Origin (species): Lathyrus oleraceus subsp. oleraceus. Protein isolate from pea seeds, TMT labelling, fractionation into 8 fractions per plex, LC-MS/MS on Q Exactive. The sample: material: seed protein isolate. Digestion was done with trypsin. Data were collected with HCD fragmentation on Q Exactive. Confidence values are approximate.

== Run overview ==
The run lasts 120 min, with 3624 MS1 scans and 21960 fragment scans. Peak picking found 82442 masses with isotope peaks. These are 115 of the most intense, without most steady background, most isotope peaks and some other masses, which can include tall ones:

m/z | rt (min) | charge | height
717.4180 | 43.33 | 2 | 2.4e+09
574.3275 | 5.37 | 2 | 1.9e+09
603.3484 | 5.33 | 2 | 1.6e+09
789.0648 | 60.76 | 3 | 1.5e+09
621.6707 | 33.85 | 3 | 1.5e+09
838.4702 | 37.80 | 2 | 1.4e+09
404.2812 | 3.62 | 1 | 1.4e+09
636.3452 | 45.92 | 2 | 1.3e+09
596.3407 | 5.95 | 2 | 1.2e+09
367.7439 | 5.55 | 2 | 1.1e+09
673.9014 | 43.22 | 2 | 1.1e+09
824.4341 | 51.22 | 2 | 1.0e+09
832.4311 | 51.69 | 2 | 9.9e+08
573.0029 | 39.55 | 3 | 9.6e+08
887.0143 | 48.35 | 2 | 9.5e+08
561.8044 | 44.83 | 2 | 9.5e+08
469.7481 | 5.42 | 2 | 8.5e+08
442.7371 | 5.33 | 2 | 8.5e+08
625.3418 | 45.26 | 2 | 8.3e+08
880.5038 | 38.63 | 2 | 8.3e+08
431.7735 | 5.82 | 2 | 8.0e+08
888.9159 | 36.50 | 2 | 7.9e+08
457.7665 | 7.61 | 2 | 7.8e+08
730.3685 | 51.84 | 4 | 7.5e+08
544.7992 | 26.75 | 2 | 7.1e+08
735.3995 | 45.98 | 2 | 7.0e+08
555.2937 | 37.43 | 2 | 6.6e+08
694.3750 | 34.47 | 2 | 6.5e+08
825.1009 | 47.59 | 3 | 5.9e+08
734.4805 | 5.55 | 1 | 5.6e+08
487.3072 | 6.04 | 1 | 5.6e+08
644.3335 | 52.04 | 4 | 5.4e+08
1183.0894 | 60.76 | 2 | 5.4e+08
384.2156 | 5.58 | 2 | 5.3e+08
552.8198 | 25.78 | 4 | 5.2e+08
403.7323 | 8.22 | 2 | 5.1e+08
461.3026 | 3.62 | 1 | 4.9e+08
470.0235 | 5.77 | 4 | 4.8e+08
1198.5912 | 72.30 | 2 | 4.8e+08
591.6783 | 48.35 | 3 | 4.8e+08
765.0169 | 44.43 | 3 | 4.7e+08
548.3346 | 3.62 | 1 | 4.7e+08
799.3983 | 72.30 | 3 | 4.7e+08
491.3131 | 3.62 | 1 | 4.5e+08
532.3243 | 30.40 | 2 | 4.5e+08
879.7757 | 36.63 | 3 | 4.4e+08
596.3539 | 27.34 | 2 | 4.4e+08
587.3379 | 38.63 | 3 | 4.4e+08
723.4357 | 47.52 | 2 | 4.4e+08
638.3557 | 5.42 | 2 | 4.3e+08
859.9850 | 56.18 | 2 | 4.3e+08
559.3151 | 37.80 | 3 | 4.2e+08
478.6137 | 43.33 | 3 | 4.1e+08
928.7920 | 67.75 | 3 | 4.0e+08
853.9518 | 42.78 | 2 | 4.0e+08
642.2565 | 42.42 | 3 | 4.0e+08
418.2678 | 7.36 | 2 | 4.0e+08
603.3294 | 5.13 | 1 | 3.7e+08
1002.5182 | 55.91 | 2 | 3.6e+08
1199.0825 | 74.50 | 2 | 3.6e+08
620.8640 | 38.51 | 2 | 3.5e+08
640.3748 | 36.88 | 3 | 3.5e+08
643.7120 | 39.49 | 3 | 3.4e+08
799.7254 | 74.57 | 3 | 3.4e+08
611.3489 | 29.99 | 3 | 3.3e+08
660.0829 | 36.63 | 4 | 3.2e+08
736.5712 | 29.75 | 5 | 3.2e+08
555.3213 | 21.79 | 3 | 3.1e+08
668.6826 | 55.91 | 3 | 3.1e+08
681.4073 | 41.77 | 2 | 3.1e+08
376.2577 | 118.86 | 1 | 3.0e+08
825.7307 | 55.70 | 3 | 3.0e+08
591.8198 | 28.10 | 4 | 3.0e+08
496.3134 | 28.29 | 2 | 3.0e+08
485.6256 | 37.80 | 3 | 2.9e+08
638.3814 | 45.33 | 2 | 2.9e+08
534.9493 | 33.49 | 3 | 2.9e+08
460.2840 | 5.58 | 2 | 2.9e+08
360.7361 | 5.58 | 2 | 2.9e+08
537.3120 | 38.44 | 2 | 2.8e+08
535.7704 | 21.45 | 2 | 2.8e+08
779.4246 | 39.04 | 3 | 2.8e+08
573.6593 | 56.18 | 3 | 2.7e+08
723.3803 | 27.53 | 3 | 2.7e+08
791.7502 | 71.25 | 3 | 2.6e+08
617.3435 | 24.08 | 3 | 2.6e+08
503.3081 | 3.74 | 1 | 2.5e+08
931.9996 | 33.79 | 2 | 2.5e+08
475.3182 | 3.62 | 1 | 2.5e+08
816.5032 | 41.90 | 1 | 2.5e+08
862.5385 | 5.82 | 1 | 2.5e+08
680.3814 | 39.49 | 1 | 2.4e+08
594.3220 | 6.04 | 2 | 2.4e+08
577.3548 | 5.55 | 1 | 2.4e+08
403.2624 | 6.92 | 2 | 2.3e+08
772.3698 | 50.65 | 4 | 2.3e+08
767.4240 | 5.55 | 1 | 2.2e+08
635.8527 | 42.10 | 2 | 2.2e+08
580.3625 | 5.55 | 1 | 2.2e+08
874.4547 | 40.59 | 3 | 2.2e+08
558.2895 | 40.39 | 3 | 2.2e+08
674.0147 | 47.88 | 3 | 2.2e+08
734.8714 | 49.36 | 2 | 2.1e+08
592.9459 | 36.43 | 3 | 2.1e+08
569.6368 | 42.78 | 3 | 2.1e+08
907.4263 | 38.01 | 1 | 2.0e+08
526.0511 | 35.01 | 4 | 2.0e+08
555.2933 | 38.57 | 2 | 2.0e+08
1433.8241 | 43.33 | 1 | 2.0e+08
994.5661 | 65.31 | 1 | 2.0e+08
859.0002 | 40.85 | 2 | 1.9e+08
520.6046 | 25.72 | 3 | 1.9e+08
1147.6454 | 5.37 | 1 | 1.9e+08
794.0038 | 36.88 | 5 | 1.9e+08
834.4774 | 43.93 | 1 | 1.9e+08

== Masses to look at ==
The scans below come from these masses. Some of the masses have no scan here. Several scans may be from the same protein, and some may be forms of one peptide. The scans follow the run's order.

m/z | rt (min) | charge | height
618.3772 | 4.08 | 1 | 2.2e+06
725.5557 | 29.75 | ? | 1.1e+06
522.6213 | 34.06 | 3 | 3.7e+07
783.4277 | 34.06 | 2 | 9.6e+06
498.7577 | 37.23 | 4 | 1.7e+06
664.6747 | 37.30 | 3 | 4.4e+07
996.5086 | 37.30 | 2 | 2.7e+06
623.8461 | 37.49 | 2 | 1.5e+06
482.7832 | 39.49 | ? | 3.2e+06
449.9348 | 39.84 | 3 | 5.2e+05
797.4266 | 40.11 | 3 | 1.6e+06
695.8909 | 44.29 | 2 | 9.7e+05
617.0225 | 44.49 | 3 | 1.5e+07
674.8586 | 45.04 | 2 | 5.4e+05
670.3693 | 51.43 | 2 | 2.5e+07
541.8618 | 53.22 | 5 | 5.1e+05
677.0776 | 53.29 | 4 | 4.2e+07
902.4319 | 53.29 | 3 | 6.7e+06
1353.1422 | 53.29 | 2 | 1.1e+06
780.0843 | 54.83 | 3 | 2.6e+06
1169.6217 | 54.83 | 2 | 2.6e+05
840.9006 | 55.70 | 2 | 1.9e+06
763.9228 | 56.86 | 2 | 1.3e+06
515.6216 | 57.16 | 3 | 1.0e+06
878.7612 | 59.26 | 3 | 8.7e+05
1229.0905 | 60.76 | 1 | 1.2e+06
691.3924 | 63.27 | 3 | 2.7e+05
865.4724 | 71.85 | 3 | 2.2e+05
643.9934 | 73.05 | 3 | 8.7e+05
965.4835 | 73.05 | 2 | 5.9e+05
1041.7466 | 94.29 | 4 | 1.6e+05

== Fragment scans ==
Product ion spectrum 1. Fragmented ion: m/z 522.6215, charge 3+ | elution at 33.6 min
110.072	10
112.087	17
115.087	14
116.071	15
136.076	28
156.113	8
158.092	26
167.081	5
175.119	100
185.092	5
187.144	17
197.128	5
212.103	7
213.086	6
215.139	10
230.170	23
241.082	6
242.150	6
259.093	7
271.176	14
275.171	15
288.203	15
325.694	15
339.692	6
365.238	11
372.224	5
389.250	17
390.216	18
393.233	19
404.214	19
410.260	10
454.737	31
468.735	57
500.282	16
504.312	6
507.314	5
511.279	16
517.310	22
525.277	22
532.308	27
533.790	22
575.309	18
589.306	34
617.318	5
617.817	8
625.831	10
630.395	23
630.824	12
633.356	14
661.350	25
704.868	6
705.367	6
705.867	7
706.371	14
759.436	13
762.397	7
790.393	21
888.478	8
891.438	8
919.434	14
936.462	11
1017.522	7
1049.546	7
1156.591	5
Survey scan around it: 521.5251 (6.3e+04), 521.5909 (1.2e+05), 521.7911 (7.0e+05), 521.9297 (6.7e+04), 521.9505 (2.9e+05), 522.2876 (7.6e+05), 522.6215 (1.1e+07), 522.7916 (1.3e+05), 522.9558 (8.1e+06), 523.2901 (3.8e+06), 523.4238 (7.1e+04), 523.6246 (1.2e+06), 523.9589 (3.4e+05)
Annotation: y1+ = 175.119 | y2+ = 288.203 | y3+ = 389.250 | y4+ = 517.310 | y5+ = 630.395 | y6+ = 759.436 | y7+ = 888.478 | y8+ = 1017.522 | b1+ = 393.233 | b2++ = 275.171 | b3++ = 339.692 | b4++ = 404.214 | b5+ = 936.462 | b5++ = 468.735 | b6+ = 1049.546 | b6++ = 525.277 | b7++ = 589.306 | y1-NH3+ = 158.092 | y2-NH3+ = 271.176 | y3-NH3+ = 372.224 | y4-NH3+ = 500.282 | y9-NH3+ = 1156.591 | b2-NH3+ = 532.308 | b3-NH3+ = 661.350 | b4-NH3+ = 790.393 | b5-NH3+ = 919.434 | b8-H2O++ = 630.824 | a1+ = 365.238 | internal-TL-CO = 187.144 | internal-TL-H2O = 197.128 | internal-TL = 215.139 | internal-EE-H2O = 241.082 | internal-LQ = 242.150 | internal-EE = 259.093 | Imm-R-NH3 = 112.087 | Imm-Y = 136.076 | tag ion = 230.170
Match: (tmt)-YREEELQTLR (99%)

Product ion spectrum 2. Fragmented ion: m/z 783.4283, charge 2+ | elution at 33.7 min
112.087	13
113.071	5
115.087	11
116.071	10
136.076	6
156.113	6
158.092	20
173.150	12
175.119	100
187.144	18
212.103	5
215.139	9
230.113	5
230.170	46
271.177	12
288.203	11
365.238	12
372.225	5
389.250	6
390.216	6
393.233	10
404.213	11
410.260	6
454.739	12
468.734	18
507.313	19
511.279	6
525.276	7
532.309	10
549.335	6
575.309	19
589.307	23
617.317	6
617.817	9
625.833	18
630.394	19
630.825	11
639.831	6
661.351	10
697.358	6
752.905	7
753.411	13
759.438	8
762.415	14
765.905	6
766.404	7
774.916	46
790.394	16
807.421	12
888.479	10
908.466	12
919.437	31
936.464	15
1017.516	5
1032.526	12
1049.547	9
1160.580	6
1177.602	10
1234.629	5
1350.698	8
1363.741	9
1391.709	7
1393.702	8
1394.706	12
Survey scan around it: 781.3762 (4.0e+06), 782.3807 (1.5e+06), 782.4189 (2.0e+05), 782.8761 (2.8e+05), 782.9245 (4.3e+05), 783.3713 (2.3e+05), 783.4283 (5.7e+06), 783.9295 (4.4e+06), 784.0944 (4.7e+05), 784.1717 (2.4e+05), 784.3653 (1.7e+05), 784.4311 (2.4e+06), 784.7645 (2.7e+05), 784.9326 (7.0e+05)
The same neutral mass as scan 1, at another charge and at about the same time. Recurring here: that scan's b7++, y1+, y2+, y3+, y5+, y6+, y7+ and y8+.
Annotation: y1+ = 175.119 | y2+ = 288.203 | y3+ = 389.250 | y5+ = 630.394 | y6+ = 759.438 | y7+ = 888.479 | y8+ = 1017.516 | b1+ = 393.233 | b2+ = 549.335 | b4+ = 807.421 | b5+ = 936.464 | b5++ = 468.734 | b6+ = 1049.547 | b6++ = 525.276 | b7+ = 1177.602 | b7++ = 589.307 | b8++ = 639.831 | y1-NH3+ = 158.092 | y2-NH3+ = 271.177 | y3-NH3+ = 372.225 | b2-NH3+ = 532.309 | b3-NH3+ = 661.351 | b4-NH3+ = 790.394 | b5-NH3+ = 919.437 | b6-NH3+ = 1032.526 | b7-NH3+ = 1160.580 | b8-H2O++ = 630.825 | a1+ = 365.238 | a5+ = 908.466 | parent-NH3++ = 774.916 | internal-TL-CO = 187.144 | internal-QT-H2O = 212.103 | internal-TL = 215.139 | internal-QT = 230.113 | Imm-R-NH3 = 112.087 | Imm-Y = 136.076 | tag ion = 230.170
Match: (tmt)-YREEELQTLR (99%)

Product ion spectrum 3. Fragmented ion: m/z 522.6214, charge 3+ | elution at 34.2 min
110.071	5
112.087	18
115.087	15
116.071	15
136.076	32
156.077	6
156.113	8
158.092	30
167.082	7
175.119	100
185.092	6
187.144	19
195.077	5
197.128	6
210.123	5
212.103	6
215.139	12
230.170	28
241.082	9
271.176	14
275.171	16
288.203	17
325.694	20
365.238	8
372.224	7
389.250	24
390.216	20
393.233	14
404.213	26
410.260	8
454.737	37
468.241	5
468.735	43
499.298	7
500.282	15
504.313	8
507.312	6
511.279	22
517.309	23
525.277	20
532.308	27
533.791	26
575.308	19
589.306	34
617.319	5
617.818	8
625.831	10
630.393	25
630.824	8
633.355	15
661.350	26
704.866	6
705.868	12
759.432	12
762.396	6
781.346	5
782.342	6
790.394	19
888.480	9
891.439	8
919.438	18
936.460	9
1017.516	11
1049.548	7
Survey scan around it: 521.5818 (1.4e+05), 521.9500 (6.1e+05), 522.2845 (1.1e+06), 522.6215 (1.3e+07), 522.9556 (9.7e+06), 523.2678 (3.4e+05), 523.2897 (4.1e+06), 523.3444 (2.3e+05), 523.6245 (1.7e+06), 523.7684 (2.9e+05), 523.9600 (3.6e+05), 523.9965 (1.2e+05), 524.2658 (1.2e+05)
The same precursor as scan 1. Recurring here: scan 1's y1+, y2+, y3+, y4+, y5+, y6+, y7+ and y8+.
Annotation: y1+ = 175.119 | y2+ = 288.203 | y3+ = 389.250 | y4+ = 517.309 | y5+ = 630.393 | y6+ = 759.432 | y7+ = 888.480 | y8+ = 1017.516 | b1+ = 393.233 | b2++ = 275.171 | b4++ = 404.213 | b5+ = 936.460 | b5++ = 468.735 | b6+ = 1049.548 | b6++ = 525.277 | b7++ = 589.306 | y1-NH3+ = 158.092 | y2-NH3+ = 271.176 | y3-NH3+ = 372.224 | y4-H2O+ = 499.298 | y4-NH3+ = 500.282 | b2-NH3+ = 532.308 | b3-NH3+ = 661.350 | b4-NH3+ = 790.394 | b5-NH3+ = 919.438 | b8-H2O++ = 630.824 | a1+ = 365.238 | internal-TL-CO = 187.144 | internal-TL-H2O = 197.128 | internal-TL = 215.139 | Imm-R-NH3 = 112.087 | Imm-Y = 136.076 | tag ion = 230.170
Match: (tmt)-YREEELQTLR (99%)

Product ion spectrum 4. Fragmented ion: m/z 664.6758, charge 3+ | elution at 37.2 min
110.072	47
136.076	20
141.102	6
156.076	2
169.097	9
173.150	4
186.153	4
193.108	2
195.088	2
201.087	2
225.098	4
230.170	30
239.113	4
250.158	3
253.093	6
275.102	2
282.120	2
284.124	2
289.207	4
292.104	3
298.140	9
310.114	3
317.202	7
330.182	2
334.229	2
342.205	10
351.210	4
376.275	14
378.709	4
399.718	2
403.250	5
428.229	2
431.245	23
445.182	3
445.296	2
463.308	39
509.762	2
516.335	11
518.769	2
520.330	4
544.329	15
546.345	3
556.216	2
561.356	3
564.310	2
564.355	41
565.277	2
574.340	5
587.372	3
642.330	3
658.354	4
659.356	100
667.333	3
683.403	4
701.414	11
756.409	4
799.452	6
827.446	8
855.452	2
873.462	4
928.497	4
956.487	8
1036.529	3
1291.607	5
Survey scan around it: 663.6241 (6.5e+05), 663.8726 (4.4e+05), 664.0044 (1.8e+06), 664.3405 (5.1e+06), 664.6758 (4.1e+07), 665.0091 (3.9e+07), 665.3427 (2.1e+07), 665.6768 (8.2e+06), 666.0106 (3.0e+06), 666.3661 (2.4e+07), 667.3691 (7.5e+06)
Annotation: y1+ = 376.275 | y2+ = 463.308 | y3+ = 564.355 | y4+ = 701.414 | y4++ = 351.210 | y6+ = 873.462 | y7+ = 1036.529 | y7++ = 518.769 | y10++ = 667.333 | b1+ = 317.202 | b2+ = 431.245 | b3+ = 544.329 | b4+ = 659.356 | b5+ = 756.409 | b6+ = 827.446 | b7+ = 956.487 | b10+ = 1291.607 | y2-H2O+ = 445.296 | y3-H2O+ = 546.345 | y4-H2O+ = 683.403 | y4-H2O++ = 342.205 | y5-H2O++ = 399.718 | y6-H2O+ = 855.452 | y6-H2O++ = 428.229 | y7-H2O++ = 509.762 | b4-NH3+ = 642.330 | a1+ = 289.207 | a2+ = 403.250 | a3+ = 516.335 | a6+ = 799.452 | a7+ = 928.497 | internal-PA-CO = 141.102 | internal-PA = 169.097 | internal-AE = 201.087 | internal-DH-CO = 225.098 | internal-HT = 239.113 | internal-DH = 253.093 | internal-DPA = 284.124 | internal-PAE = 298.140 | internal-GDH = 310.114 | Imm-H = 110.072 | Imm-Y = 136.076 | tag ion = 230.170
Match: (tmt)-SNLDPAEYGDHTSK(tmt) (99%)

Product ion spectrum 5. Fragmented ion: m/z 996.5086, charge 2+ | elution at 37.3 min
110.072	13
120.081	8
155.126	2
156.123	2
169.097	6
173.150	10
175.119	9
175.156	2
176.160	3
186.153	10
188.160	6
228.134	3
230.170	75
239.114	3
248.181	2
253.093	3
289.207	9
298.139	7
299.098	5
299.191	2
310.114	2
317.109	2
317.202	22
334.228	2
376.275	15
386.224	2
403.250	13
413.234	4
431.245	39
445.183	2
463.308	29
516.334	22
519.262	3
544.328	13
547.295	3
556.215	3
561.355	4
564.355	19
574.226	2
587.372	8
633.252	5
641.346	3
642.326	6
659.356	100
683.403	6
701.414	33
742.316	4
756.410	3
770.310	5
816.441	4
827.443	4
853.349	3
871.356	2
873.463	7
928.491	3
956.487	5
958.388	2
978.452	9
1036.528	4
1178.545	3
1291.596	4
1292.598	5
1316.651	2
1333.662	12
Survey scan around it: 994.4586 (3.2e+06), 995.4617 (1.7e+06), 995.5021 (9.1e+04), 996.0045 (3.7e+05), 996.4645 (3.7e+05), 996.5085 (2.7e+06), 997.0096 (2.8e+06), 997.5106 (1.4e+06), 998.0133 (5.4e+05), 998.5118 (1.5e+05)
Same neutral mass as scan 4, in a different charge state and at about the same time. Shared peaks include scan 4's b7+, b10+, y1+, y2+, y3+, y4+, y6+ and y7+.
Annotation: y1+ = 376.275 | y2+ = 463.308 | y3+ = 564.355 | y4+ = 701.414 | y5+ = 816.441 | y6+ = 873.463 | y7+ = 1036.528 | y10+ = 1333.662 | b1+ = 317.202 | b2+ = 431.245 | b3+ = 544.328 | b4+ = 659.356 | b5+ = 756.410 | b6+ = 827.443 | b7+ = 956.487 | b10+ = 1291.596 | y4-H2O+ = 683.403 | b2-H2O+ = 413.234 | b4-H2O+ = 641.346 | b4-NH3+ = 642.326 | a1+ = 289.207 | a2+ = 403.250 | a3+ = 516.334 | a7+ = 928.491 | internal-PA = 169.097 | internal-NL = 228.134 | internal-HT = 239.114 | internal-DH = 253.093 | internal-PAE = 298.139 | internal-GDH = 310.114 | internal-PAEYGD = 633.252 | Imm-H = 110.072 | tag ion = 230.170 | b10+ isotope = 1292.598
Match: (tmt)-SNLDPAEYGDHTSK(tmt) (99%)

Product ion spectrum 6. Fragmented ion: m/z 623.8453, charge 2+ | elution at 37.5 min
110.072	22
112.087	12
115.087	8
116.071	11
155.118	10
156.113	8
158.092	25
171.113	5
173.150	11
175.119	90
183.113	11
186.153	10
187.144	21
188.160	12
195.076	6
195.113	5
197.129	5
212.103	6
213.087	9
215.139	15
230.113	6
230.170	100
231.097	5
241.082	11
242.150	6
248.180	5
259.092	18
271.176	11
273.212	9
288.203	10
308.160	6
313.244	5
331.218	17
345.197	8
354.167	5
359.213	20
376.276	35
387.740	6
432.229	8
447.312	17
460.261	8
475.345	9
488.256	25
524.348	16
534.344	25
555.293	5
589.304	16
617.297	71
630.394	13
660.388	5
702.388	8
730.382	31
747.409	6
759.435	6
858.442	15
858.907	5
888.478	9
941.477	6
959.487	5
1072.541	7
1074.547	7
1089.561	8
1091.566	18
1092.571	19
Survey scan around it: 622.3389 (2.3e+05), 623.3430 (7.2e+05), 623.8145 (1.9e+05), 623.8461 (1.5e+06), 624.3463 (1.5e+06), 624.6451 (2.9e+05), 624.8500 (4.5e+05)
Relative to scan 2, this peptide measures about 319.17 Da lighter. Recurring here: scan 2's y1+, y2+, y5+, y6+ and y7+. Moved by the same mass: that scan's b4+ to 488.256 (b2+ here), b5+ to 617.297 (b3+ here), b6+ to 730.382 (b4+ here), b7+ to 858.442 (b5+ here).
Annotation: y1+ = 175.119 | y2+ = 288.203 | y5+ = 630.394 | y6+ = 759.435 | y7+ = 888.478 | b1+ = 359.213 | b2+ = 488.256 | b3+ = 617.297 | b4+ = 730.382 | b5+ = 858.442 | b6+ = 959.487 | y1-NH3+ = 158.092 | y2-NH3+ = 271.176 | b6-H2O+ = 941.477 | a1+ = 331.218 | a2+ = 460.261 | a3+ = 589.304 | a4+ = 702.388 | Imm-R-NH3 = 112.087 | tag ion = 230.170
Match: (tmt)-EEELQTLR (99%)

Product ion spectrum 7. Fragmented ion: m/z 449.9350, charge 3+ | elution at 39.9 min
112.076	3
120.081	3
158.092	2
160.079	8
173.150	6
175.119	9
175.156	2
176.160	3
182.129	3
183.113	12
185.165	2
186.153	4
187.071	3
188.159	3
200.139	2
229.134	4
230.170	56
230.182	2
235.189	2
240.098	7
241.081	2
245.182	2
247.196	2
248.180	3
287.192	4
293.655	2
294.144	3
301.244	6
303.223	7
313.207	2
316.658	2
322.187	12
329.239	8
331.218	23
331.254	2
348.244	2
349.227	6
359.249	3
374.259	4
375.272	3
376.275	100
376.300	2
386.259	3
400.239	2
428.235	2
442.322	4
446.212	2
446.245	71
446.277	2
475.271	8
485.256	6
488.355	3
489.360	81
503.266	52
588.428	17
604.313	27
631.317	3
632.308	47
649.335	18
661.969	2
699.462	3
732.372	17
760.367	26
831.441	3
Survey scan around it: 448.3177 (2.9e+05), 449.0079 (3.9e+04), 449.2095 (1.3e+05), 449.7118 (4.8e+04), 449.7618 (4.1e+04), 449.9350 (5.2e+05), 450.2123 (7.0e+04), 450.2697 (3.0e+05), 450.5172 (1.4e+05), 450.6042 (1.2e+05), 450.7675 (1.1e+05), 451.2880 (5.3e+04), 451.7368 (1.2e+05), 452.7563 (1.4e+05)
Annotation: y1+ = 376.275 | y2+ = 489.360 | y2++ = 245.182 | y3+ = 588.428 | b1+ = 331.218 | b2+ = 446.245 | b3+ = 503.266 | b4+ = 632.308 | b5+ = 760.367 | y1-NH3+ = 359.249 | y4-NH3+ = 699.462 | b2-H2O+ = 428.235 | b3-H2O+ = 485.256 | a1+ = 303.223 | a3+ = 475.271 | a4+ = 604.313 | a5+ = 732.372 | internal-GE = 187.071 | tag ion = 230.170
Match: (tmt)-TDGEQVLK(tmt) (99%)

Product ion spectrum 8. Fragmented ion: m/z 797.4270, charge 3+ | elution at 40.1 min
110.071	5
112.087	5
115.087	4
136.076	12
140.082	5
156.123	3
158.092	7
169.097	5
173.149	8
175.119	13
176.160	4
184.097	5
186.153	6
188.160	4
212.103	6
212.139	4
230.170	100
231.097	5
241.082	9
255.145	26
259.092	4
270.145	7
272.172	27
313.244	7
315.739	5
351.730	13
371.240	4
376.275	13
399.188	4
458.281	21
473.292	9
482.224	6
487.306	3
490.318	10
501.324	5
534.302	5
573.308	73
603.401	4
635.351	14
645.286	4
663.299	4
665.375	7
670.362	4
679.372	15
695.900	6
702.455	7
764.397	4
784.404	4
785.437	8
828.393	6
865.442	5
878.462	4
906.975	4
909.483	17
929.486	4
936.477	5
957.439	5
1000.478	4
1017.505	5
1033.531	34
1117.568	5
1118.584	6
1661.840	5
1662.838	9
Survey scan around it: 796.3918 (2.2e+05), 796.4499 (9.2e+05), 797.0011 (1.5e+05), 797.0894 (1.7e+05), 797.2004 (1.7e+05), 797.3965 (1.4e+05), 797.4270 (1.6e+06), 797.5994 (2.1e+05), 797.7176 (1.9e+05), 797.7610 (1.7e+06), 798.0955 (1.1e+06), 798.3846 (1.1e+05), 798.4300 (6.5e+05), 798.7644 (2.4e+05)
Annotation: y1+ = 175.119 | y2+ = 272.172 | y3+ = 371.240 | y4+ = 534.302 | y5+ = 635.351 | y6+ = 764.397 | y7+ = 865.442 | y8+ = 936.477 | y9+ = 1033.531 | y10++ = 695.900 | y14++ = 909.483 | b1+ = 458.281 | b2+ = 573.308 | b3+ = 670.362 | b4+ = 784.404 | b6+ = 1000.478 | b7++ = 679.372 | b11++ = 878.462 | y1-NH3+ = 158.092 | y2-NH3+ = 255.145 | internal-PA = 169.097 | internal-PN = 212.103 | internal-TE = 231.097 | internal-PAT = 270.145 | internal-PATE = 399.188 | internal-EK(tmt) = 487.306 | internal-PATETY = 663.299 | internal-PNSEK(tmt) = 785.437 | Imm-R-NH3 = 112.087 | Imm-Y = 136.076 | tag ion = 230.170
Match: (tmt)-K(succ)DPNSEK(tmt)PATETYVPR (90%)

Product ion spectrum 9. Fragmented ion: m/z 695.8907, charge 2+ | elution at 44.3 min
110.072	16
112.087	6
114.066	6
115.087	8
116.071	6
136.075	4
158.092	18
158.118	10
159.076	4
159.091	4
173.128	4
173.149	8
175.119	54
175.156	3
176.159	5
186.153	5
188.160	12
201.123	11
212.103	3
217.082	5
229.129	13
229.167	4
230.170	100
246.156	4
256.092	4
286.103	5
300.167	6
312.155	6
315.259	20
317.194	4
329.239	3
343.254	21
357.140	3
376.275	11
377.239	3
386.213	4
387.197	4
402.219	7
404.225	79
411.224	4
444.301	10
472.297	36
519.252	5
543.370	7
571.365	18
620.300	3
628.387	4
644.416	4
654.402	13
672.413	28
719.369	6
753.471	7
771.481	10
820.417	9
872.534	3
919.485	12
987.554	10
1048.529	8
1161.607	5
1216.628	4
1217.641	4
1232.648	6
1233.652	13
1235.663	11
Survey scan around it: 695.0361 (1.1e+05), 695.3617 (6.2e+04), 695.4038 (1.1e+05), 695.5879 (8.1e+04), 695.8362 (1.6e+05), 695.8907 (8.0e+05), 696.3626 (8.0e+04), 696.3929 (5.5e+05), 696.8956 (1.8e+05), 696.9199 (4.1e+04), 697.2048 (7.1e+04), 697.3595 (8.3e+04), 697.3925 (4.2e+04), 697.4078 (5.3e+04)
Annotation: none
Match: unassigned

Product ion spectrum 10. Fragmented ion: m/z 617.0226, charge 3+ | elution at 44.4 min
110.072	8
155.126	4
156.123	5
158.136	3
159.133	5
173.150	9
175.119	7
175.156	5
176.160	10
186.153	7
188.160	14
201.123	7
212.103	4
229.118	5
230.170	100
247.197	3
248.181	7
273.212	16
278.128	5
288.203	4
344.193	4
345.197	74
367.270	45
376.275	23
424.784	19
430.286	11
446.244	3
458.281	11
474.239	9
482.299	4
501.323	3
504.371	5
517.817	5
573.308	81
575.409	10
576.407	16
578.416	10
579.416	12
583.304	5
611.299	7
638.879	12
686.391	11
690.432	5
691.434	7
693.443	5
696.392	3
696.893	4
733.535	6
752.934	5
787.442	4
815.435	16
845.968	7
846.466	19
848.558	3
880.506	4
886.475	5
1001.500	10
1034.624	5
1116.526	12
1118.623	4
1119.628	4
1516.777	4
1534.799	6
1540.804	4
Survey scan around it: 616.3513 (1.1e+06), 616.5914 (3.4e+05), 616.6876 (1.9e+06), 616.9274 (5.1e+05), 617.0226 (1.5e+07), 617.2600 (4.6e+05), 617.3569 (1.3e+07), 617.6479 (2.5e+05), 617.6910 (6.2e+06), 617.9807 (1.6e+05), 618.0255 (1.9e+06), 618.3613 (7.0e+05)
Annotation: y1+ = 376.275 | y2+ = 733.535 | y2++ = 367.270 | y3+ = 848.558 | y3++ = 424.784 | y4++ = 482.299 | y5+ = 1034.624 | y5++ = 517.817 | y7++ = 638.879 | y8++ = 696.392 | y9++ = 752.934 | b1+ = 345.197 | b2+ = 458.281 | b3+ = 573.308 | b4+ = 686.391 | b5+ = 815.435 | b6+ = 886.475 | b7+ = 1001.500 | b8+ = 1116.526 | a2+ = 430.286 | a5+ = 787.442 | internal-ID-CO = 201.123 | internal-ID = 229.118 | tag ion = 230.170 | y8++ isotope = 696.893
Match: (tmt)-DIDIEADDK(tmt)K(tmt) (75%) / something unlisted (25%)

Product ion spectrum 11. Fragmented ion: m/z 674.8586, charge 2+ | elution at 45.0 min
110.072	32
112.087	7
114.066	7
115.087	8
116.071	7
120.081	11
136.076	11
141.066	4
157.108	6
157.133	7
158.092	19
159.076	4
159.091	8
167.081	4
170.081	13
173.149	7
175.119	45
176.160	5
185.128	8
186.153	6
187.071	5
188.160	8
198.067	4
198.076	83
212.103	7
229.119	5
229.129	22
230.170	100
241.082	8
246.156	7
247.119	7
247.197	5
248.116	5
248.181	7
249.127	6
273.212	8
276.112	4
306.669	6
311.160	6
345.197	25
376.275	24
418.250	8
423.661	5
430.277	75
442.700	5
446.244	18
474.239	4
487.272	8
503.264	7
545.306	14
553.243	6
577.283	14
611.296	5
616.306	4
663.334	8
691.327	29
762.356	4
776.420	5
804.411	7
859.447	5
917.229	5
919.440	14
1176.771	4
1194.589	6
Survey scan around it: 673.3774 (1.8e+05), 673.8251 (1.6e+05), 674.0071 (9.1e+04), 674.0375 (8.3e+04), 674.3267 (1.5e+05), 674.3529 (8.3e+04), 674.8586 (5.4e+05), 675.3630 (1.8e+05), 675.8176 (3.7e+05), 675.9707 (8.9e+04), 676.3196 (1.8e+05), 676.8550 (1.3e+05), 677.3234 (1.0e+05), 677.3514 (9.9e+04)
Annotation: y1+ = 175.119 | y2+ = 246.156 | y4+ = 430.277 | y5+ = 545.306 | b1+ = 345.197 | b2+ = 446.244 | b3+ = 577.283 | b4+ = 691.327 | b5+ = 804.411 | b6+ = 919.440 | y1-H2O+ = 157.108 | y1-NH3+ = 158.092 | y2-NH3+ = 229.129 | a2+ = 418.250 | a4+ = 663.334 | a5+ = 776.420 | Imm-R-NH3 = 112.087 | tag ion = 230.170
Match: (tmt)-DTMNIN(deam)ALAR (99%)

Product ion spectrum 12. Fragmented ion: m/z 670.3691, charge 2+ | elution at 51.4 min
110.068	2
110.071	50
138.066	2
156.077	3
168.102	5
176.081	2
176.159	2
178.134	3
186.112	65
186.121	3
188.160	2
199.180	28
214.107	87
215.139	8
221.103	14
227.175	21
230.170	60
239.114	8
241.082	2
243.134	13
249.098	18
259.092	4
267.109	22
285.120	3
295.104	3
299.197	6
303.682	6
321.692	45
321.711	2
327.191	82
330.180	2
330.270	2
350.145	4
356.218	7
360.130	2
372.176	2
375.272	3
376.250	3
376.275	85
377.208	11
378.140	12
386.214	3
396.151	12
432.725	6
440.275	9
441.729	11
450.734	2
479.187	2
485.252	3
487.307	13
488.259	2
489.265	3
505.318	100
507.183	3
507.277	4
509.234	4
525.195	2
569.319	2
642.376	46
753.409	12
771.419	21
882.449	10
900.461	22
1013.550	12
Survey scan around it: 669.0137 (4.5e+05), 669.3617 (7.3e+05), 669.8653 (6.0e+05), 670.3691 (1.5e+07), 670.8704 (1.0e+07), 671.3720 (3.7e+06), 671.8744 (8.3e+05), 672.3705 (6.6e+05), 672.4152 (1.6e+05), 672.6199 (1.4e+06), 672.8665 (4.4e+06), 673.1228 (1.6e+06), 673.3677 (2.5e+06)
Annotation: none
Match: no peptide assigned

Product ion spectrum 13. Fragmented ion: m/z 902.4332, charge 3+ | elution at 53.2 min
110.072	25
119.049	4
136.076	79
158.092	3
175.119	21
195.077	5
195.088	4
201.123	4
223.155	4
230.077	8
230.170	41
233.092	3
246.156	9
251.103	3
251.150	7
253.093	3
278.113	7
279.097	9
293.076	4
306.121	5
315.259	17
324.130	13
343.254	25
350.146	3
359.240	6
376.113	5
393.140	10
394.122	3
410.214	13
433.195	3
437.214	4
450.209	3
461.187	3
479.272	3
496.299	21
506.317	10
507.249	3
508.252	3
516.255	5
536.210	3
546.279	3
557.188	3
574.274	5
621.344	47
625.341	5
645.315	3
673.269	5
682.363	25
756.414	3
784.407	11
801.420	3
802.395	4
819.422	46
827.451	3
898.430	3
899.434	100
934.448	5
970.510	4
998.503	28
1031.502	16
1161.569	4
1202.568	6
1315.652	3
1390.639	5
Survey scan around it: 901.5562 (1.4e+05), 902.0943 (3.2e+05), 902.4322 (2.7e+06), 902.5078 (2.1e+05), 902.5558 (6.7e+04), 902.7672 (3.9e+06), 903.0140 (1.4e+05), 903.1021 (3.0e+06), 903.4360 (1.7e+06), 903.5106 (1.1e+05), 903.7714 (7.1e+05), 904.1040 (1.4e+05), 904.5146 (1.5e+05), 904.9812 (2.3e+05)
Annotation: y1+ = 175.119 | y2+ = 246.156 | y3+ = 359.240 | y4+ = 496.299 | y5+ = 625.341 | y6+ = 682.363 | y7+ = 819.422 | y7++ = 410.214 | y8+ = 934.448 | y9+ = 1031.502 | y9++ = 516.255 | y11+ = 1202.568 | y12+ = 1315.652 | b1+ = 343.254 | b2+ = 506.317 | b3+ = 621.344 | b4+ = 784.407 | b5+ = 899.434 | b6+ = 998.503 | b7+ = 1161.569 | b9+ = 1390.639 | y1-NH3+ = 158.092 | y4-NH3+ = 479.272 | y7-NH3+ = 802.395 | y9-H2O++ = 507.249 | a1+ = 315.259 | a4+ = 756.414 | a6+ = 970.510 | internal-HG = 195.088 | internal-HL-CO = 223.155 | internal-ND = 230.077 | internal-YD-CO = 251.103 | internal-HL = 251.150 | internal-DH = 253.093 | internal-YN = 278.113 | internal-YD = 279.097 | internal-HGE-H2O = 306.121 | internal-HGE = 324.130 | internal-PDH = 350.146 | internal-YND = 393.140 | internal-DYD = 394.122 | internal-GEHL = 437.214 | internal-HGEH = 461.187 | internal-PDHGE = 536.210 | internal-YDYD = 557.188 | internal-PDHGEH = 673.269 | Imm-H = 110.072 | Imm-Y = 136.076 | tag ion = 230.170
Match: (tmt)-IYDYDVYNDLGNPDHGEHLAR (99%)

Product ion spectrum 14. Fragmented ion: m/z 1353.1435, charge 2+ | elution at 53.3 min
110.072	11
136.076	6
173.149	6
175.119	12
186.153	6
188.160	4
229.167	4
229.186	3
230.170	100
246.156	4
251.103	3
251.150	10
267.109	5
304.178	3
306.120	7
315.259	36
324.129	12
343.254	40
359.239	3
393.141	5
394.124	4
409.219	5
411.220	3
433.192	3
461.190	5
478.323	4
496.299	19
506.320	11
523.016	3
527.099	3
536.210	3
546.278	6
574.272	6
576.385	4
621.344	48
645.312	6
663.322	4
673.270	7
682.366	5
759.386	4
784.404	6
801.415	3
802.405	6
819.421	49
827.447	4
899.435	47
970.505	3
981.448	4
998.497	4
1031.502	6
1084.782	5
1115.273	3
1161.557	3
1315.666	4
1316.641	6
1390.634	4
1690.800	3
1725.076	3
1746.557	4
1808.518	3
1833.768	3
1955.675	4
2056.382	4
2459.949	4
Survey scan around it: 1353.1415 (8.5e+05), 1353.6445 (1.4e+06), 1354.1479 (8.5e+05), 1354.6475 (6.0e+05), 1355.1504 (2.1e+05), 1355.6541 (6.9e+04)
The same neutral mass as scan 13, in a different charge state and at about the same time. Recurring here: scan 13's b9+, y1+, y2+, y3+, y4+, y6+, y7+ and y9+.
Annotation: y1+ = 175.119 | y2+ = 246.156 | y3+ = 359.239 | y4+ = 496.299 | y6+ = 682.366 | y7+ = 819.421 | y9+ = 1031.502 | b1+ = 343.254 | b2+ = 506.320 | b3+ = 621.344 | b4+ = 784.404 | b5+ = 899.435 | b6+ = 998.497 | b7+ = 1161.557 | b9+ = 1390.634 | y7-H2O+ = 801.415 | a1+ = 315.259 | a2+ = 478.323 | a6+ = 970.505 | internal-HL = 251.150 | internal-EH = 267.109 | internal-HGE-H2O = 306.120 | internal-HGE = 324.129 | internal-YND = 393.141 | internal-DYD = 394.124 | internal-HGEH = 461.190 | internal-PDHGE = 536.210 | internal-PDHGEH = 673.270 | Imm-H = 110.072 | Imm-Y = 136.076 | tag ion = 230.170
Match: (tmt)-IYDYDVYNDLGNPDHGEHLAR (99%)

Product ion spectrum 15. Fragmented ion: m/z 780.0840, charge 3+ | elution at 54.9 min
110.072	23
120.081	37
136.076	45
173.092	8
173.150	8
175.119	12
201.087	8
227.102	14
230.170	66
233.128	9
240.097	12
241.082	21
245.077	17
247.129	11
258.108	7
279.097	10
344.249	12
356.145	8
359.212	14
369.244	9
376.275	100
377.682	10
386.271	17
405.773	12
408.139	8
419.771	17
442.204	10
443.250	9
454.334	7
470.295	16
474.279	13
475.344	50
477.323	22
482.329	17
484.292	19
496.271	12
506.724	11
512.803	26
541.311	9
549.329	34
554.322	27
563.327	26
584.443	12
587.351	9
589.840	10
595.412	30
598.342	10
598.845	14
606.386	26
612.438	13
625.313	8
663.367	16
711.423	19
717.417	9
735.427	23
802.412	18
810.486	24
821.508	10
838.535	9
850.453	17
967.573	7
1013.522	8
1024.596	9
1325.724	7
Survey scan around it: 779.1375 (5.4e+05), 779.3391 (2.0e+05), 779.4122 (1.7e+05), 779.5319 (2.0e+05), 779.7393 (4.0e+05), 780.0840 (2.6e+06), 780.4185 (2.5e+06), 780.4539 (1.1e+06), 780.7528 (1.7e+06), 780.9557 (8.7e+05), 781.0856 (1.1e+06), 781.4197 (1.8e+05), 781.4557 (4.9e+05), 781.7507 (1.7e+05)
Annotation: y1+ = 376.275 | y2+ = 475.344 | y3+ = 606.386 | y4+ = 735.427 | y5+ = 850.453 | y6+ = 1013.522 | b1+ = 386.271 | b3+ = 612.438 | b5+ = 838.535 | b5++ = 419.771 | b6+ = 967.573 | b6++ = 484.292 | b7+ = 1024.596 | b7++ = 512.803 | b8++ = 563.327 | b9++ = 598.845 | b10+ = 1325.724 | b10++ = 663.367 | b12++ = 802.412 | y4-H2O+ = 717.417 | y4-H2O++ = 359.212 | b2-NH3+ = 482.329 | b3-NH3+ = 595.412 | b5-NH3+ = 821.508 | b8-H2O++ = 554.322 | b9-H2O++ = 589.840 | a3+ = 584.443 | internal-TA = 173.092 | internal-AE = 201.087 | internal-PE = 227.102 | internal-DE = 245.077 | internal-YD = 279.097 | internal-PEE = 356.145 | internal-EYD = 408.139 | Imm-Y = 136.076 | tag ion = 230.170
Match: (tmt)-RLLPEEGTAEYDEMVK(tmt) (99%)

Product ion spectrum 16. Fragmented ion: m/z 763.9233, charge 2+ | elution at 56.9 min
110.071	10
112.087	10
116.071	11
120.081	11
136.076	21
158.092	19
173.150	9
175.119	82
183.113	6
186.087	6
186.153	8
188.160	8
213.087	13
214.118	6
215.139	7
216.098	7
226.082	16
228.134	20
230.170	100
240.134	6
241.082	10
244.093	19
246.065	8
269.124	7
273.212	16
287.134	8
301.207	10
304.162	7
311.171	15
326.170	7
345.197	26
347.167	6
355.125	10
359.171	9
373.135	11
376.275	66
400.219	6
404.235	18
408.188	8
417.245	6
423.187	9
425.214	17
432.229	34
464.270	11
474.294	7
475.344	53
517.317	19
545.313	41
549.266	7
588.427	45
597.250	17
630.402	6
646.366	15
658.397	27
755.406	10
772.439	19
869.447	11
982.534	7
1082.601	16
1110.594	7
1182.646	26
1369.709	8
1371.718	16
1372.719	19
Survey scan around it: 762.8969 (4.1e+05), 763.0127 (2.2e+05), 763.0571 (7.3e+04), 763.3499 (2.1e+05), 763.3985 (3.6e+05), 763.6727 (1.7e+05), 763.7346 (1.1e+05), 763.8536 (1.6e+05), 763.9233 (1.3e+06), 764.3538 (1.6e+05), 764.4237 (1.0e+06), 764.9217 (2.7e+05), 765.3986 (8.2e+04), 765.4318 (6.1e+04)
Annotation: y1+ = 175.119 | y2+ = 304.162 | y3+ = 417.245 | y7+ = 755.406 | y8+ = 869.447 | y9+ = 982.534 | y11+ = 1182.646 | b1+ = 345.197 | b2+ = 432.229 | b3+ = 545.313 | b4+ = 658.397 | b5+ = 772.439 | b9+ = 1110.594 | y1-NH3+ = 158.092 | y2-NH3+ = 287.134 | y3-NH3+ = 400.219 | a2+ = 404.235 | a3+ = 517.317 | a4+ = 630.402 | a9+ = 1082.601 | internal-AN(-nh3)G = 226.082 | Imm-R-NH3 = 112.087 | tag ion = 230.170
Match: (tmt)-DSLINAN(-nh3)GLIER (35%) / (tmt)-DSLINAN(-nh3)GIIER (35%) / something unlisted (30%)
I/L variants: identical fragment masses.

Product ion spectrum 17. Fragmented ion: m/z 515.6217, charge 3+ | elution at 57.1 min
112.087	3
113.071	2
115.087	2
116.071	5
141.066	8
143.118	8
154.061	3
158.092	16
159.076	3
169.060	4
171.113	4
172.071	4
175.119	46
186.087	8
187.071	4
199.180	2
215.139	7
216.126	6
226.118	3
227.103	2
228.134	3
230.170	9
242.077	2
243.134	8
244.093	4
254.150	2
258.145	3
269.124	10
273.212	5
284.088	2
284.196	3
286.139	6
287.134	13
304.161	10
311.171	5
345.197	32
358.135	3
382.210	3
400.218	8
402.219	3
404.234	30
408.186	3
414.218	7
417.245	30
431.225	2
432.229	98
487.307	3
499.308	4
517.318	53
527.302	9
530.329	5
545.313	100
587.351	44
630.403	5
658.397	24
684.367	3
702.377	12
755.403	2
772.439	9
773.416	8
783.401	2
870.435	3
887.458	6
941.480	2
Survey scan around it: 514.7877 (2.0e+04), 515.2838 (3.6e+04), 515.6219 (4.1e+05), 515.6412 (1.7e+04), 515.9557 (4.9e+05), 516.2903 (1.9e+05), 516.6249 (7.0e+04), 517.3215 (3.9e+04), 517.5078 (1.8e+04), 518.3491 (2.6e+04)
Annotation: y1+ = 175.119 | y2+ = 304.161 | y3+ = 417.245 | y4+ = 530.329 | y5+ = 587.351 | y6+ = 702.377 | y7+ = 773.416 | y8+ = 887.458 | b1+ = 345.197 | b2+ = 432.229 | b3+ = 545.313 | b4+ = 658.397 | b5+ = 772.439 | y1-NH3+ = 158.092 | y2-NH3+ = 287.134 | y3-NH3+ = 400.218 | y6-H2O+ = 684.367 | y8-NH3+ = 870.435 | b2-H2O+ = 414.218 | b3-H2O+ = 527.302 | b7-NH3+ = 941.480 | a2+ = 404.234 | a3+ = 517.318 | a4+ = 630.403 | internal-GL-CO = 143.118 | internal-AN(deam)-CO = 159.076 | internal-GL = 171.113 | internal-NA = 186.087 | internal-AN(deam) = 187.071 | internal-IE-CO = 215.139 | internal-IN = 228.134 | internal-IE = 243.134 | internal-AN(deam)G = 244.093 | internal-GLI = 284.196 | internal-N(deam)GL = 286.139 | internal-NAN(deam)G = 358.135 | Imm-R-NH3 = 112.087 | tag ion = 230.170
Match: (tmt)-DSLINAN(deam)GLIER (50%) / (tmt)-DSLINAN(deam)GIIER (50%)
I/L variants: identical fragment masses.

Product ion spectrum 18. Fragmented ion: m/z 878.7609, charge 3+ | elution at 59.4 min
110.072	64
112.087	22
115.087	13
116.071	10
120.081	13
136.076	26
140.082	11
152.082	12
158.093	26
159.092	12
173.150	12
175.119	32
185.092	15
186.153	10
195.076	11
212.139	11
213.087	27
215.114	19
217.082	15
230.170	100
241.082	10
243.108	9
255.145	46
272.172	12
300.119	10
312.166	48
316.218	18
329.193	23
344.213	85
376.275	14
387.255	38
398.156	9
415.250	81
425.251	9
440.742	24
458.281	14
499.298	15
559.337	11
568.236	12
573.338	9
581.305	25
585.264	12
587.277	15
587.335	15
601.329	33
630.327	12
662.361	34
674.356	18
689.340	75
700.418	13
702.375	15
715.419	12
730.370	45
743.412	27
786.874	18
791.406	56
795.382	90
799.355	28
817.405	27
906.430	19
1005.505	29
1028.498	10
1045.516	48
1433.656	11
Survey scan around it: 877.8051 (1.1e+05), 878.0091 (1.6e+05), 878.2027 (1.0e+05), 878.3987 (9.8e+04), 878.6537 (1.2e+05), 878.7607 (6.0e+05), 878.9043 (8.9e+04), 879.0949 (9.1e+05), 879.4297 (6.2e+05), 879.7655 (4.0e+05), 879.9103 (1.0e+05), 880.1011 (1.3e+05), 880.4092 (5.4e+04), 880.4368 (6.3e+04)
Annotation: y1+ = 175.119 | y2+ = 272.172 | y3+ = 329.193 | y5+ = 499.298 | y6+ = 662.361 | y7+ = 791.406 | y8+ = 906.430 | y9+ = 1005.505 | y10++ = 581.305 | y12++ = 689.340 | y14++ = 795.382 | b1+ = 344.213 | b2+ = 415.250 | b3+ = 601.329 | b4+ = 730.370 | b5+ = 817.405 | b7+ = 1045.516 | y1-NH3+ = 158.093 | y2-NH3+ = 255.145 | y3-NH3+ = 312.166 | y4-NH3+ = 425.251 | y14-NH3++ = 786.874 | a1+ = 316.218 | a2+ = 387.255 | a3+ = 573.338 | a4+ = 702.375 | internal-DP-CO = 185.092 | internal-DP = 213.087 | internal-ES = 217.082 | internal-PDS = 300.119 | internal-PDSER = 585.264 | Imm-R-NH3 = 112.087 | Imm-Y = 136.076 | Imm-W = 159.092 | tag ion = 230.170
Match: (tmt)-NAWESIDPDSERVDEYGLGPR (99%)

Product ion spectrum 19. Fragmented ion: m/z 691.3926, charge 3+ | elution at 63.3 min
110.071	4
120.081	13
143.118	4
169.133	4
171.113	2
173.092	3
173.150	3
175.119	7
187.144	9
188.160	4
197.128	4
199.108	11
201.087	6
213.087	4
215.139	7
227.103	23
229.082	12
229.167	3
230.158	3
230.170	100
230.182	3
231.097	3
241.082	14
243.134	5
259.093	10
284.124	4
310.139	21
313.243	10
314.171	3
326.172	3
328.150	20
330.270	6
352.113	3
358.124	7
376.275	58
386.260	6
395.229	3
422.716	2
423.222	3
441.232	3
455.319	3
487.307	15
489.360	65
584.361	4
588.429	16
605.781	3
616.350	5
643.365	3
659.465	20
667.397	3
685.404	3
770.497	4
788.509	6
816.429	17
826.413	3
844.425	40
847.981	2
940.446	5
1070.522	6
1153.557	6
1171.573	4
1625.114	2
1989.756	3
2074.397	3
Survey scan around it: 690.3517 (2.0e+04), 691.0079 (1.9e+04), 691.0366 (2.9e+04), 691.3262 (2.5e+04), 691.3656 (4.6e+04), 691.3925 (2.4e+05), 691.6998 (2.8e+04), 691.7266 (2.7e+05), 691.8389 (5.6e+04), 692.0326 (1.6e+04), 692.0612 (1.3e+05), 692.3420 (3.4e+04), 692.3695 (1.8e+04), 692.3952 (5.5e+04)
Annotation: y1+ = 376.275 | y2+ = 489.360 | y3+ = 588.429 | y4+ = 659.465 | y5+ = 788.509 | b2+ = 229.082 | b3+ = 358.124 | b5+ = 844.425 | b5++ = 422.716 | b7+ = 1070.522 | b8+ = 1171.573 | y5-H2O+ = 770.497 | b5-H2O+ = 826.413 | b8-H2O+ = 1153.557 | a2+ = 201.087 | a5+ = 816.429 | internal-PET-H2O = 310.139 | internal-LEA = 314.171 | internal-PET = 328.150 | internal-PETL = 441.232 | internal-EK(tmt)P = 584.361 | internal-EEK(tmt) = 616.350 | internal-K(tmt)PET = 685.404 | tag ion = 230.170
Match: (ac)-GEEEK(tmt)PETLEAVLK(tmt) (99%)

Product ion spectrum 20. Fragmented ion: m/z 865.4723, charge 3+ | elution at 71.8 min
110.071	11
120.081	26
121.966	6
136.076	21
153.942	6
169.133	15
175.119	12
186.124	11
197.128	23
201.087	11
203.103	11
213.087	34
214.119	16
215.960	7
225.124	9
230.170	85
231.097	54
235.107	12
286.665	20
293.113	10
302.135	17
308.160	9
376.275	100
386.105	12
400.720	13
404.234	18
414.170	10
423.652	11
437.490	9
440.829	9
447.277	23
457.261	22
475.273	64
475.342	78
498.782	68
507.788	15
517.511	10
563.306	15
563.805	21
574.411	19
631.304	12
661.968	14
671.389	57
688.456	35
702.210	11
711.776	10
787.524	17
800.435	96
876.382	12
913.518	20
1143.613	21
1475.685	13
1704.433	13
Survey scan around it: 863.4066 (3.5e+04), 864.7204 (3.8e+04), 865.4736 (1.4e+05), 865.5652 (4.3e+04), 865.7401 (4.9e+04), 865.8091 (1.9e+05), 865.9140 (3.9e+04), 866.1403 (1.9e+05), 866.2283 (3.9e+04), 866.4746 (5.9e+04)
Annotation: y1+ = 376.275 | y2+ = 475.342 | y3+ = 574.411 | y4+ = 688.456 | y5+ = 787.524 | b2+ = 404.234 | b3+ = 475.273 | b5+ = 671.389 | b6+ = 800.435 | b7+ = 913.518 | b9+ = 1143.613 | b3-H2O+ = 457.261 | a3+ = 447.277 | internal-PV-CO = 169.133 | internal-VN-CO = 186.124 | internal-PV = 197.128 | internal-EA = 201.087 | internal-TE-CO = 203.103 | internal-TE-H2O = 213.087 | internal-VN = 214.119 | internal-TE = 231.097 | internal-YA = 235.107 | internal-EY = 293.113 | internal-TEA = 302.135 | Imm-Y = 136.076 | tag ion = 230.170
Match: (tmt)-SSAPVELTEAETEYAVNVVK(tmt) (99%)

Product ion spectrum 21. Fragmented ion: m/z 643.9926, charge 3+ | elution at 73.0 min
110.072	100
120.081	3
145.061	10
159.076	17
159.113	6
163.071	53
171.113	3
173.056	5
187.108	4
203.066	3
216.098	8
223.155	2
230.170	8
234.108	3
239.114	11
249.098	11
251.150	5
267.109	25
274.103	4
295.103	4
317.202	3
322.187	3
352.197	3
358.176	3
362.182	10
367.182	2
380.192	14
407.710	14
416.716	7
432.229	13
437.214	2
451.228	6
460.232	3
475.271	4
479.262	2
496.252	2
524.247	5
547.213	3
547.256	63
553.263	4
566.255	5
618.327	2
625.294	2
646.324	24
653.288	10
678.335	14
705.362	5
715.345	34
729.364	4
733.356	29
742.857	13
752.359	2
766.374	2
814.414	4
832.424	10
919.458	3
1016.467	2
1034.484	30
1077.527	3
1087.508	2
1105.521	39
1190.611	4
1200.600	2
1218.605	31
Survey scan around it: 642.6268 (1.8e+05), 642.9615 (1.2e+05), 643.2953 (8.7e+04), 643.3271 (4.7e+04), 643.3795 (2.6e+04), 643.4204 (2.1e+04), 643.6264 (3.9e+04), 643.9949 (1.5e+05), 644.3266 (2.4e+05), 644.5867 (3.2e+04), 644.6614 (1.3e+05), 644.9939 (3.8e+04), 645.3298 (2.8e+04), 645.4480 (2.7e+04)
Annotation: y2+ = 163.071 | y3+ = 234.108 | b1+ = 317.202 | b2+ = 432.229 | b3+ = 547.256 | b4+ = 646.324 | b5+ = 733.356 | b6+ = 832.424 | b7+ = 919.458 | b8+ = 1034.484 | b9+ = 1105.521 | b10+ = 1218.605 | b11++ = 678.335 | b12++ = 742.857 | y2-H2O+ = 145.061 | y3-H2O+ = 216.098 | b5-H2O+ = 715.345 | b6-H2O+ = 814.414 | b8-H2O+ = 1016.467 | b9-H2O+ = 1087.508 | b10-H2O+ = 1200.600 | a4+ = 618.327 | a5+ = 705.362 | a9+ = 1077.527 | a10+ = 1190.611 | internal-AS = 159.076 | internal-VS-CO = 159.113 | internal-VA = 171.113 | internal-VS = 187.108 | internal-SD = 203.066 | internal-IH-CO = 223.155 | internal-HE-CO = 239.114 | internal-HE-H2O = 249.098 | internal-IH = 251.150 | internal-HE = 267.109 | internal-SDA = 274.103 | internal-AIH = 322.187 | internal-IHE-H2O = 362.182 | internal-IHE = 380.192 | internal-DAIH = 437.214 | internal-AIHE = 451.228 | internal-HEIV = 479.262 | Imm-H = 110.072 | tag ion = 230.170
Match: (tmt)-SDDVSVSDAIHEIVASG (99%)

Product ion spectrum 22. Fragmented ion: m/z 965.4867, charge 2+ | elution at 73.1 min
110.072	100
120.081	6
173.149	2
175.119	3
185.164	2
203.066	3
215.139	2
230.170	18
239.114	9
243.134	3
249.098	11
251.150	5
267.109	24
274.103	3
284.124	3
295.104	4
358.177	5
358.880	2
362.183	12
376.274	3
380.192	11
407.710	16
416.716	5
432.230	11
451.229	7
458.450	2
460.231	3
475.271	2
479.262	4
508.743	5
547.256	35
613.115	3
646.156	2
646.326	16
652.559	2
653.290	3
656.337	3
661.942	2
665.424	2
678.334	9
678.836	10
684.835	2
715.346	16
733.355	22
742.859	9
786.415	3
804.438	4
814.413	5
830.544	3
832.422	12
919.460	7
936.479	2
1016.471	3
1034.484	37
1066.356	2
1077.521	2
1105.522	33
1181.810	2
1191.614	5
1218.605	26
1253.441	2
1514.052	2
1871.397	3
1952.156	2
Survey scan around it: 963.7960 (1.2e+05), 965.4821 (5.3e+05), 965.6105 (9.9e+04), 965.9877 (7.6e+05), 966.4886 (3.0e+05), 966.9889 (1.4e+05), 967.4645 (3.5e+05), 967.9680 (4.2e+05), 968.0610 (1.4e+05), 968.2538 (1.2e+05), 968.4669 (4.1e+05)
The same neutral mass as scan 21, in a different charge state and at about the same time. Recurring here: that scan's b5+, b6+, b7+, b8+, b9+, b10+, b11++ and b12++.
Annotation: b2+ = 432.230 | b3+ = 547.256 | b4+ = 646.326 | b5+ = 733.355 | b6+ = 832.422 | b7+ = 919.460 | b8+ = 1034.484 | b9+ = 1105.522 | b10+ = 1218.605 | b11++ = 678.334 | b12++ = 742.859 | b5-H2O+ = 715.346 | b6-H2O+ = 814.413 | b8-H2O+ = 1016.471 | a9+ = 1077.521 | internal-SD = 203.066 | internal-EI-CO = 215.139 | internal-HE-CO = 239.114 | internal-EI = 243.134 | internal-HE-H2O = 249.098 | internal-IH = 251.150 | internal-HE = 267.109 | internal-SDA = 274.103 | internal-IHE-H2O = 362.183 | internal-IHE = 380.192 | internal-AIHE = 451.229 | internal-HEIV = 479.262 | Imm-H = 110.072 | tag ion = 230.170 | b11++ isotope = 678.836
Match: (tmt)-SDDVSVSDAIHEIVASG (99%)

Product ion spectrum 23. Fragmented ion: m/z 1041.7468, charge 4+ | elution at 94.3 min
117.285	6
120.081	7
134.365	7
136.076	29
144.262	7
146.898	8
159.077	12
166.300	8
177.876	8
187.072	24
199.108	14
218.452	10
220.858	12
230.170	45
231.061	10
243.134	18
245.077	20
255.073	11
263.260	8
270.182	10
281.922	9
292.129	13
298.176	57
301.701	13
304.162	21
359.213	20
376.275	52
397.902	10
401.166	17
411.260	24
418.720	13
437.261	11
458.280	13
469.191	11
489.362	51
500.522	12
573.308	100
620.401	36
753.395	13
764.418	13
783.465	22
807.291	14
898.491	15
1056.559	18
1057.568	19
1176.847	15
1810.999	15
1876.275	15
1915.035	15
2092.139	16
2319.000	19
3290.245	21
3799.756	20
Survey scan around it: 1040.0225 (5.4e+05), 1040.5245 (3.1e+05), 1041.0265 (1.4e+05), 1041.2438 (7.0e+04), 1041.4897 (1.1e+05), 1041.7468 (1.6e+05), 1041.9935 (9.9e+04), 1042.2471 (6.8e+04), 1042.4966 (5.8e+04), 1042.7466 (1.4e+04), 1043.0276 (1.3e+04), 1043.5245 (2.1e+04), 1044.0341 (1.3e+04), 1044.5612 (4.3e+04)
Annotation: y1+ = 376.275 | y2+ = 489.362 | y3+ = 620.401 | y4+ = 783.465 | y5+ = 898.491 | y7+ = 1056.559 | b1+ = 359.213 | b2+ = 458.280 | b3+ = 573.308 | b5-H2O+ = 753.395 | internal-DGVE = 401.166 | Imm-Y = 136.076 | tag ion = 230.170 | y7+ isotope = 1057.568
Match: (tmt)-EVDPTTGEADDDGVEDEYQLEDLEIVSADYMLK(tmt) via the M+2 peak (90%)

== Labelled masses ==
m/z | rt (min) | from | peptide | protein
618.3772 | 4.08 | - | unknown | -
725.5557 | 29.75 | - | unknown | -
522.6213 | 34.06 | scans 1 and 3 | (tmt)-YREEELQTLR | LOX1.2
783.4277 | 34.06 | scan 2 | (tmt)-YREEELQTLR | LOX1.2
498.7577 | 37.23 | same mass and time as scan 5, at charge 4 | (tmt)-SNLDPAEYGDHTSK(tmt) | LOX1.2
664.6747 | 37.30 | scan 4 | (tmt)-SNLDPAEYGDHTSK(tmt) | LOX1.2
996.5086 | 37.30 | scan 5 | (tmt)-SNLDPAEYGDHTSK(tmt) | LOX1.2
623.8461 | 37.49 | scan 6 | (tmt)-EEELQTLR | LOX1.2
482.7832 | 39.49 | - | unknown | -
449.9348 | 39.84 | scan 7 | (tmt)-TDGEQVLK(tmt) | LOX1.2
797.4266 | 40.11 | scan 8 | (tmt)-K(succ)DPNSEK(tmt)PATETYVPR | LOX1.2
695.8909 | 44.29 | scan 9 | unknown | -
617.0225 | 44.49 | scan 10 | (tmt)-DIDIEADDK(tmt)K(tmt) (uncertain) | -
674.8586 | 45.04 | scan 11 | (tmt)-DTMNIN(deam)ALAR | a variant or close relative of LOX1.2
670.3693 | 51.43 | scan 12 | unknown | -
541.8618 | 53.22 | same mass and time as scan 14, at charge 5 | (tmt)-IYDYDVYNDLGNPDHGEHLAR | LOX1.2
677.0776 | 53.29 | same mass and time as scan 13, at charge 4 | (tmt)-IYDYDVYNDLGNPDHGEHLAR | LOX1.2
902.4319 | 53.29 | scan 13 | (tmt)-IYDYDVYNDLGNPDHGEHLAR | LOX1.2
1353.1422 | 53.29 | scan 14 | (tmt)-IYDYDVYNDLGNPDHGEHLAR | LOX1.2
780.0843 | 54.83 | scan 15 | (tmt)-RLLPEEGTAEYDEMVK(tmt) | LOX1.2
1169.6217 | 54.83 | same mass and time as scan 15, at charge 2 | (tmt)-RLLPEEGTAEYDEMVK(tmt) | LOX1.2
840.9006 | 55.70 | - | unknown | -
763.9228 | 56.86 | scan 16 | (tmt)-DSLINAN(-nh3)GLIER (only a guess) | LOX1.2, if the peptide is right
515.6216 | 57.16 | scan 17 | (tmt)-DSLINAN(deam)GLIER (I or L uncertain) | LOX1.2
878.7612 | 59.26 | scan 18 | (tmt)-NAWESIDPDSERVDEYGLGPR | Coatomer subunit gamma (A0A9D4ZWN5)
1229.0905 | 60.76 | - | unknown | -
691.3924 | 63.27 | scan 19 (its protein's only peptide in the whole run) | (ac)-GEEEK(tmt)PETLEAVLK(tmt) | Plasma membrane ATPase (A0A9D4X9E1) (rests on one peptide)
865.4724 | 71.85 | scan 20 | (tmt)-SSAPVELTEAETEYAVNVVK(tmt) | Coatomer subunit gamma (A0A9D4ZWN5)
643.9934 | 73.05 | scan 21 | (tmt)-SDDVSVSDAIHEIVASG | Coatomer subunit gamma (A0A9D4ZWN5)
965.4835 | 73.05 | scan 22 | (tmt)-SDDVSVSDAIHEIVASG | Coatomer subunit gamma (A0A9D4ZWN5)
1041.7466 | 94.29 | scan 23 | (tmt)-EVDPTTGEADDDGVEDEYQLEDLEIVSADYMLK(tmt) via the M+2 peak | a variant or close relative of Coatomer subunit gamma (A0A9D4ZWN5)

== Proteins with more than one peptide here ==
- Scans 1, 2, 3, 4, 5, 6, 7, 8, 11, 13, 14, 15 and 17: 9 peptides of Seed linoleate 9S-lipoxygenase-2 (LOX1.2, P14856) or of its close relatives. Scan 16 may belong here too.
- Scans 18, 20, 21, 22 and 23: 4 peptides of Coatomer subunit gamma (KIW84_074296, A0A9D4ZWN5) or of its close relatives.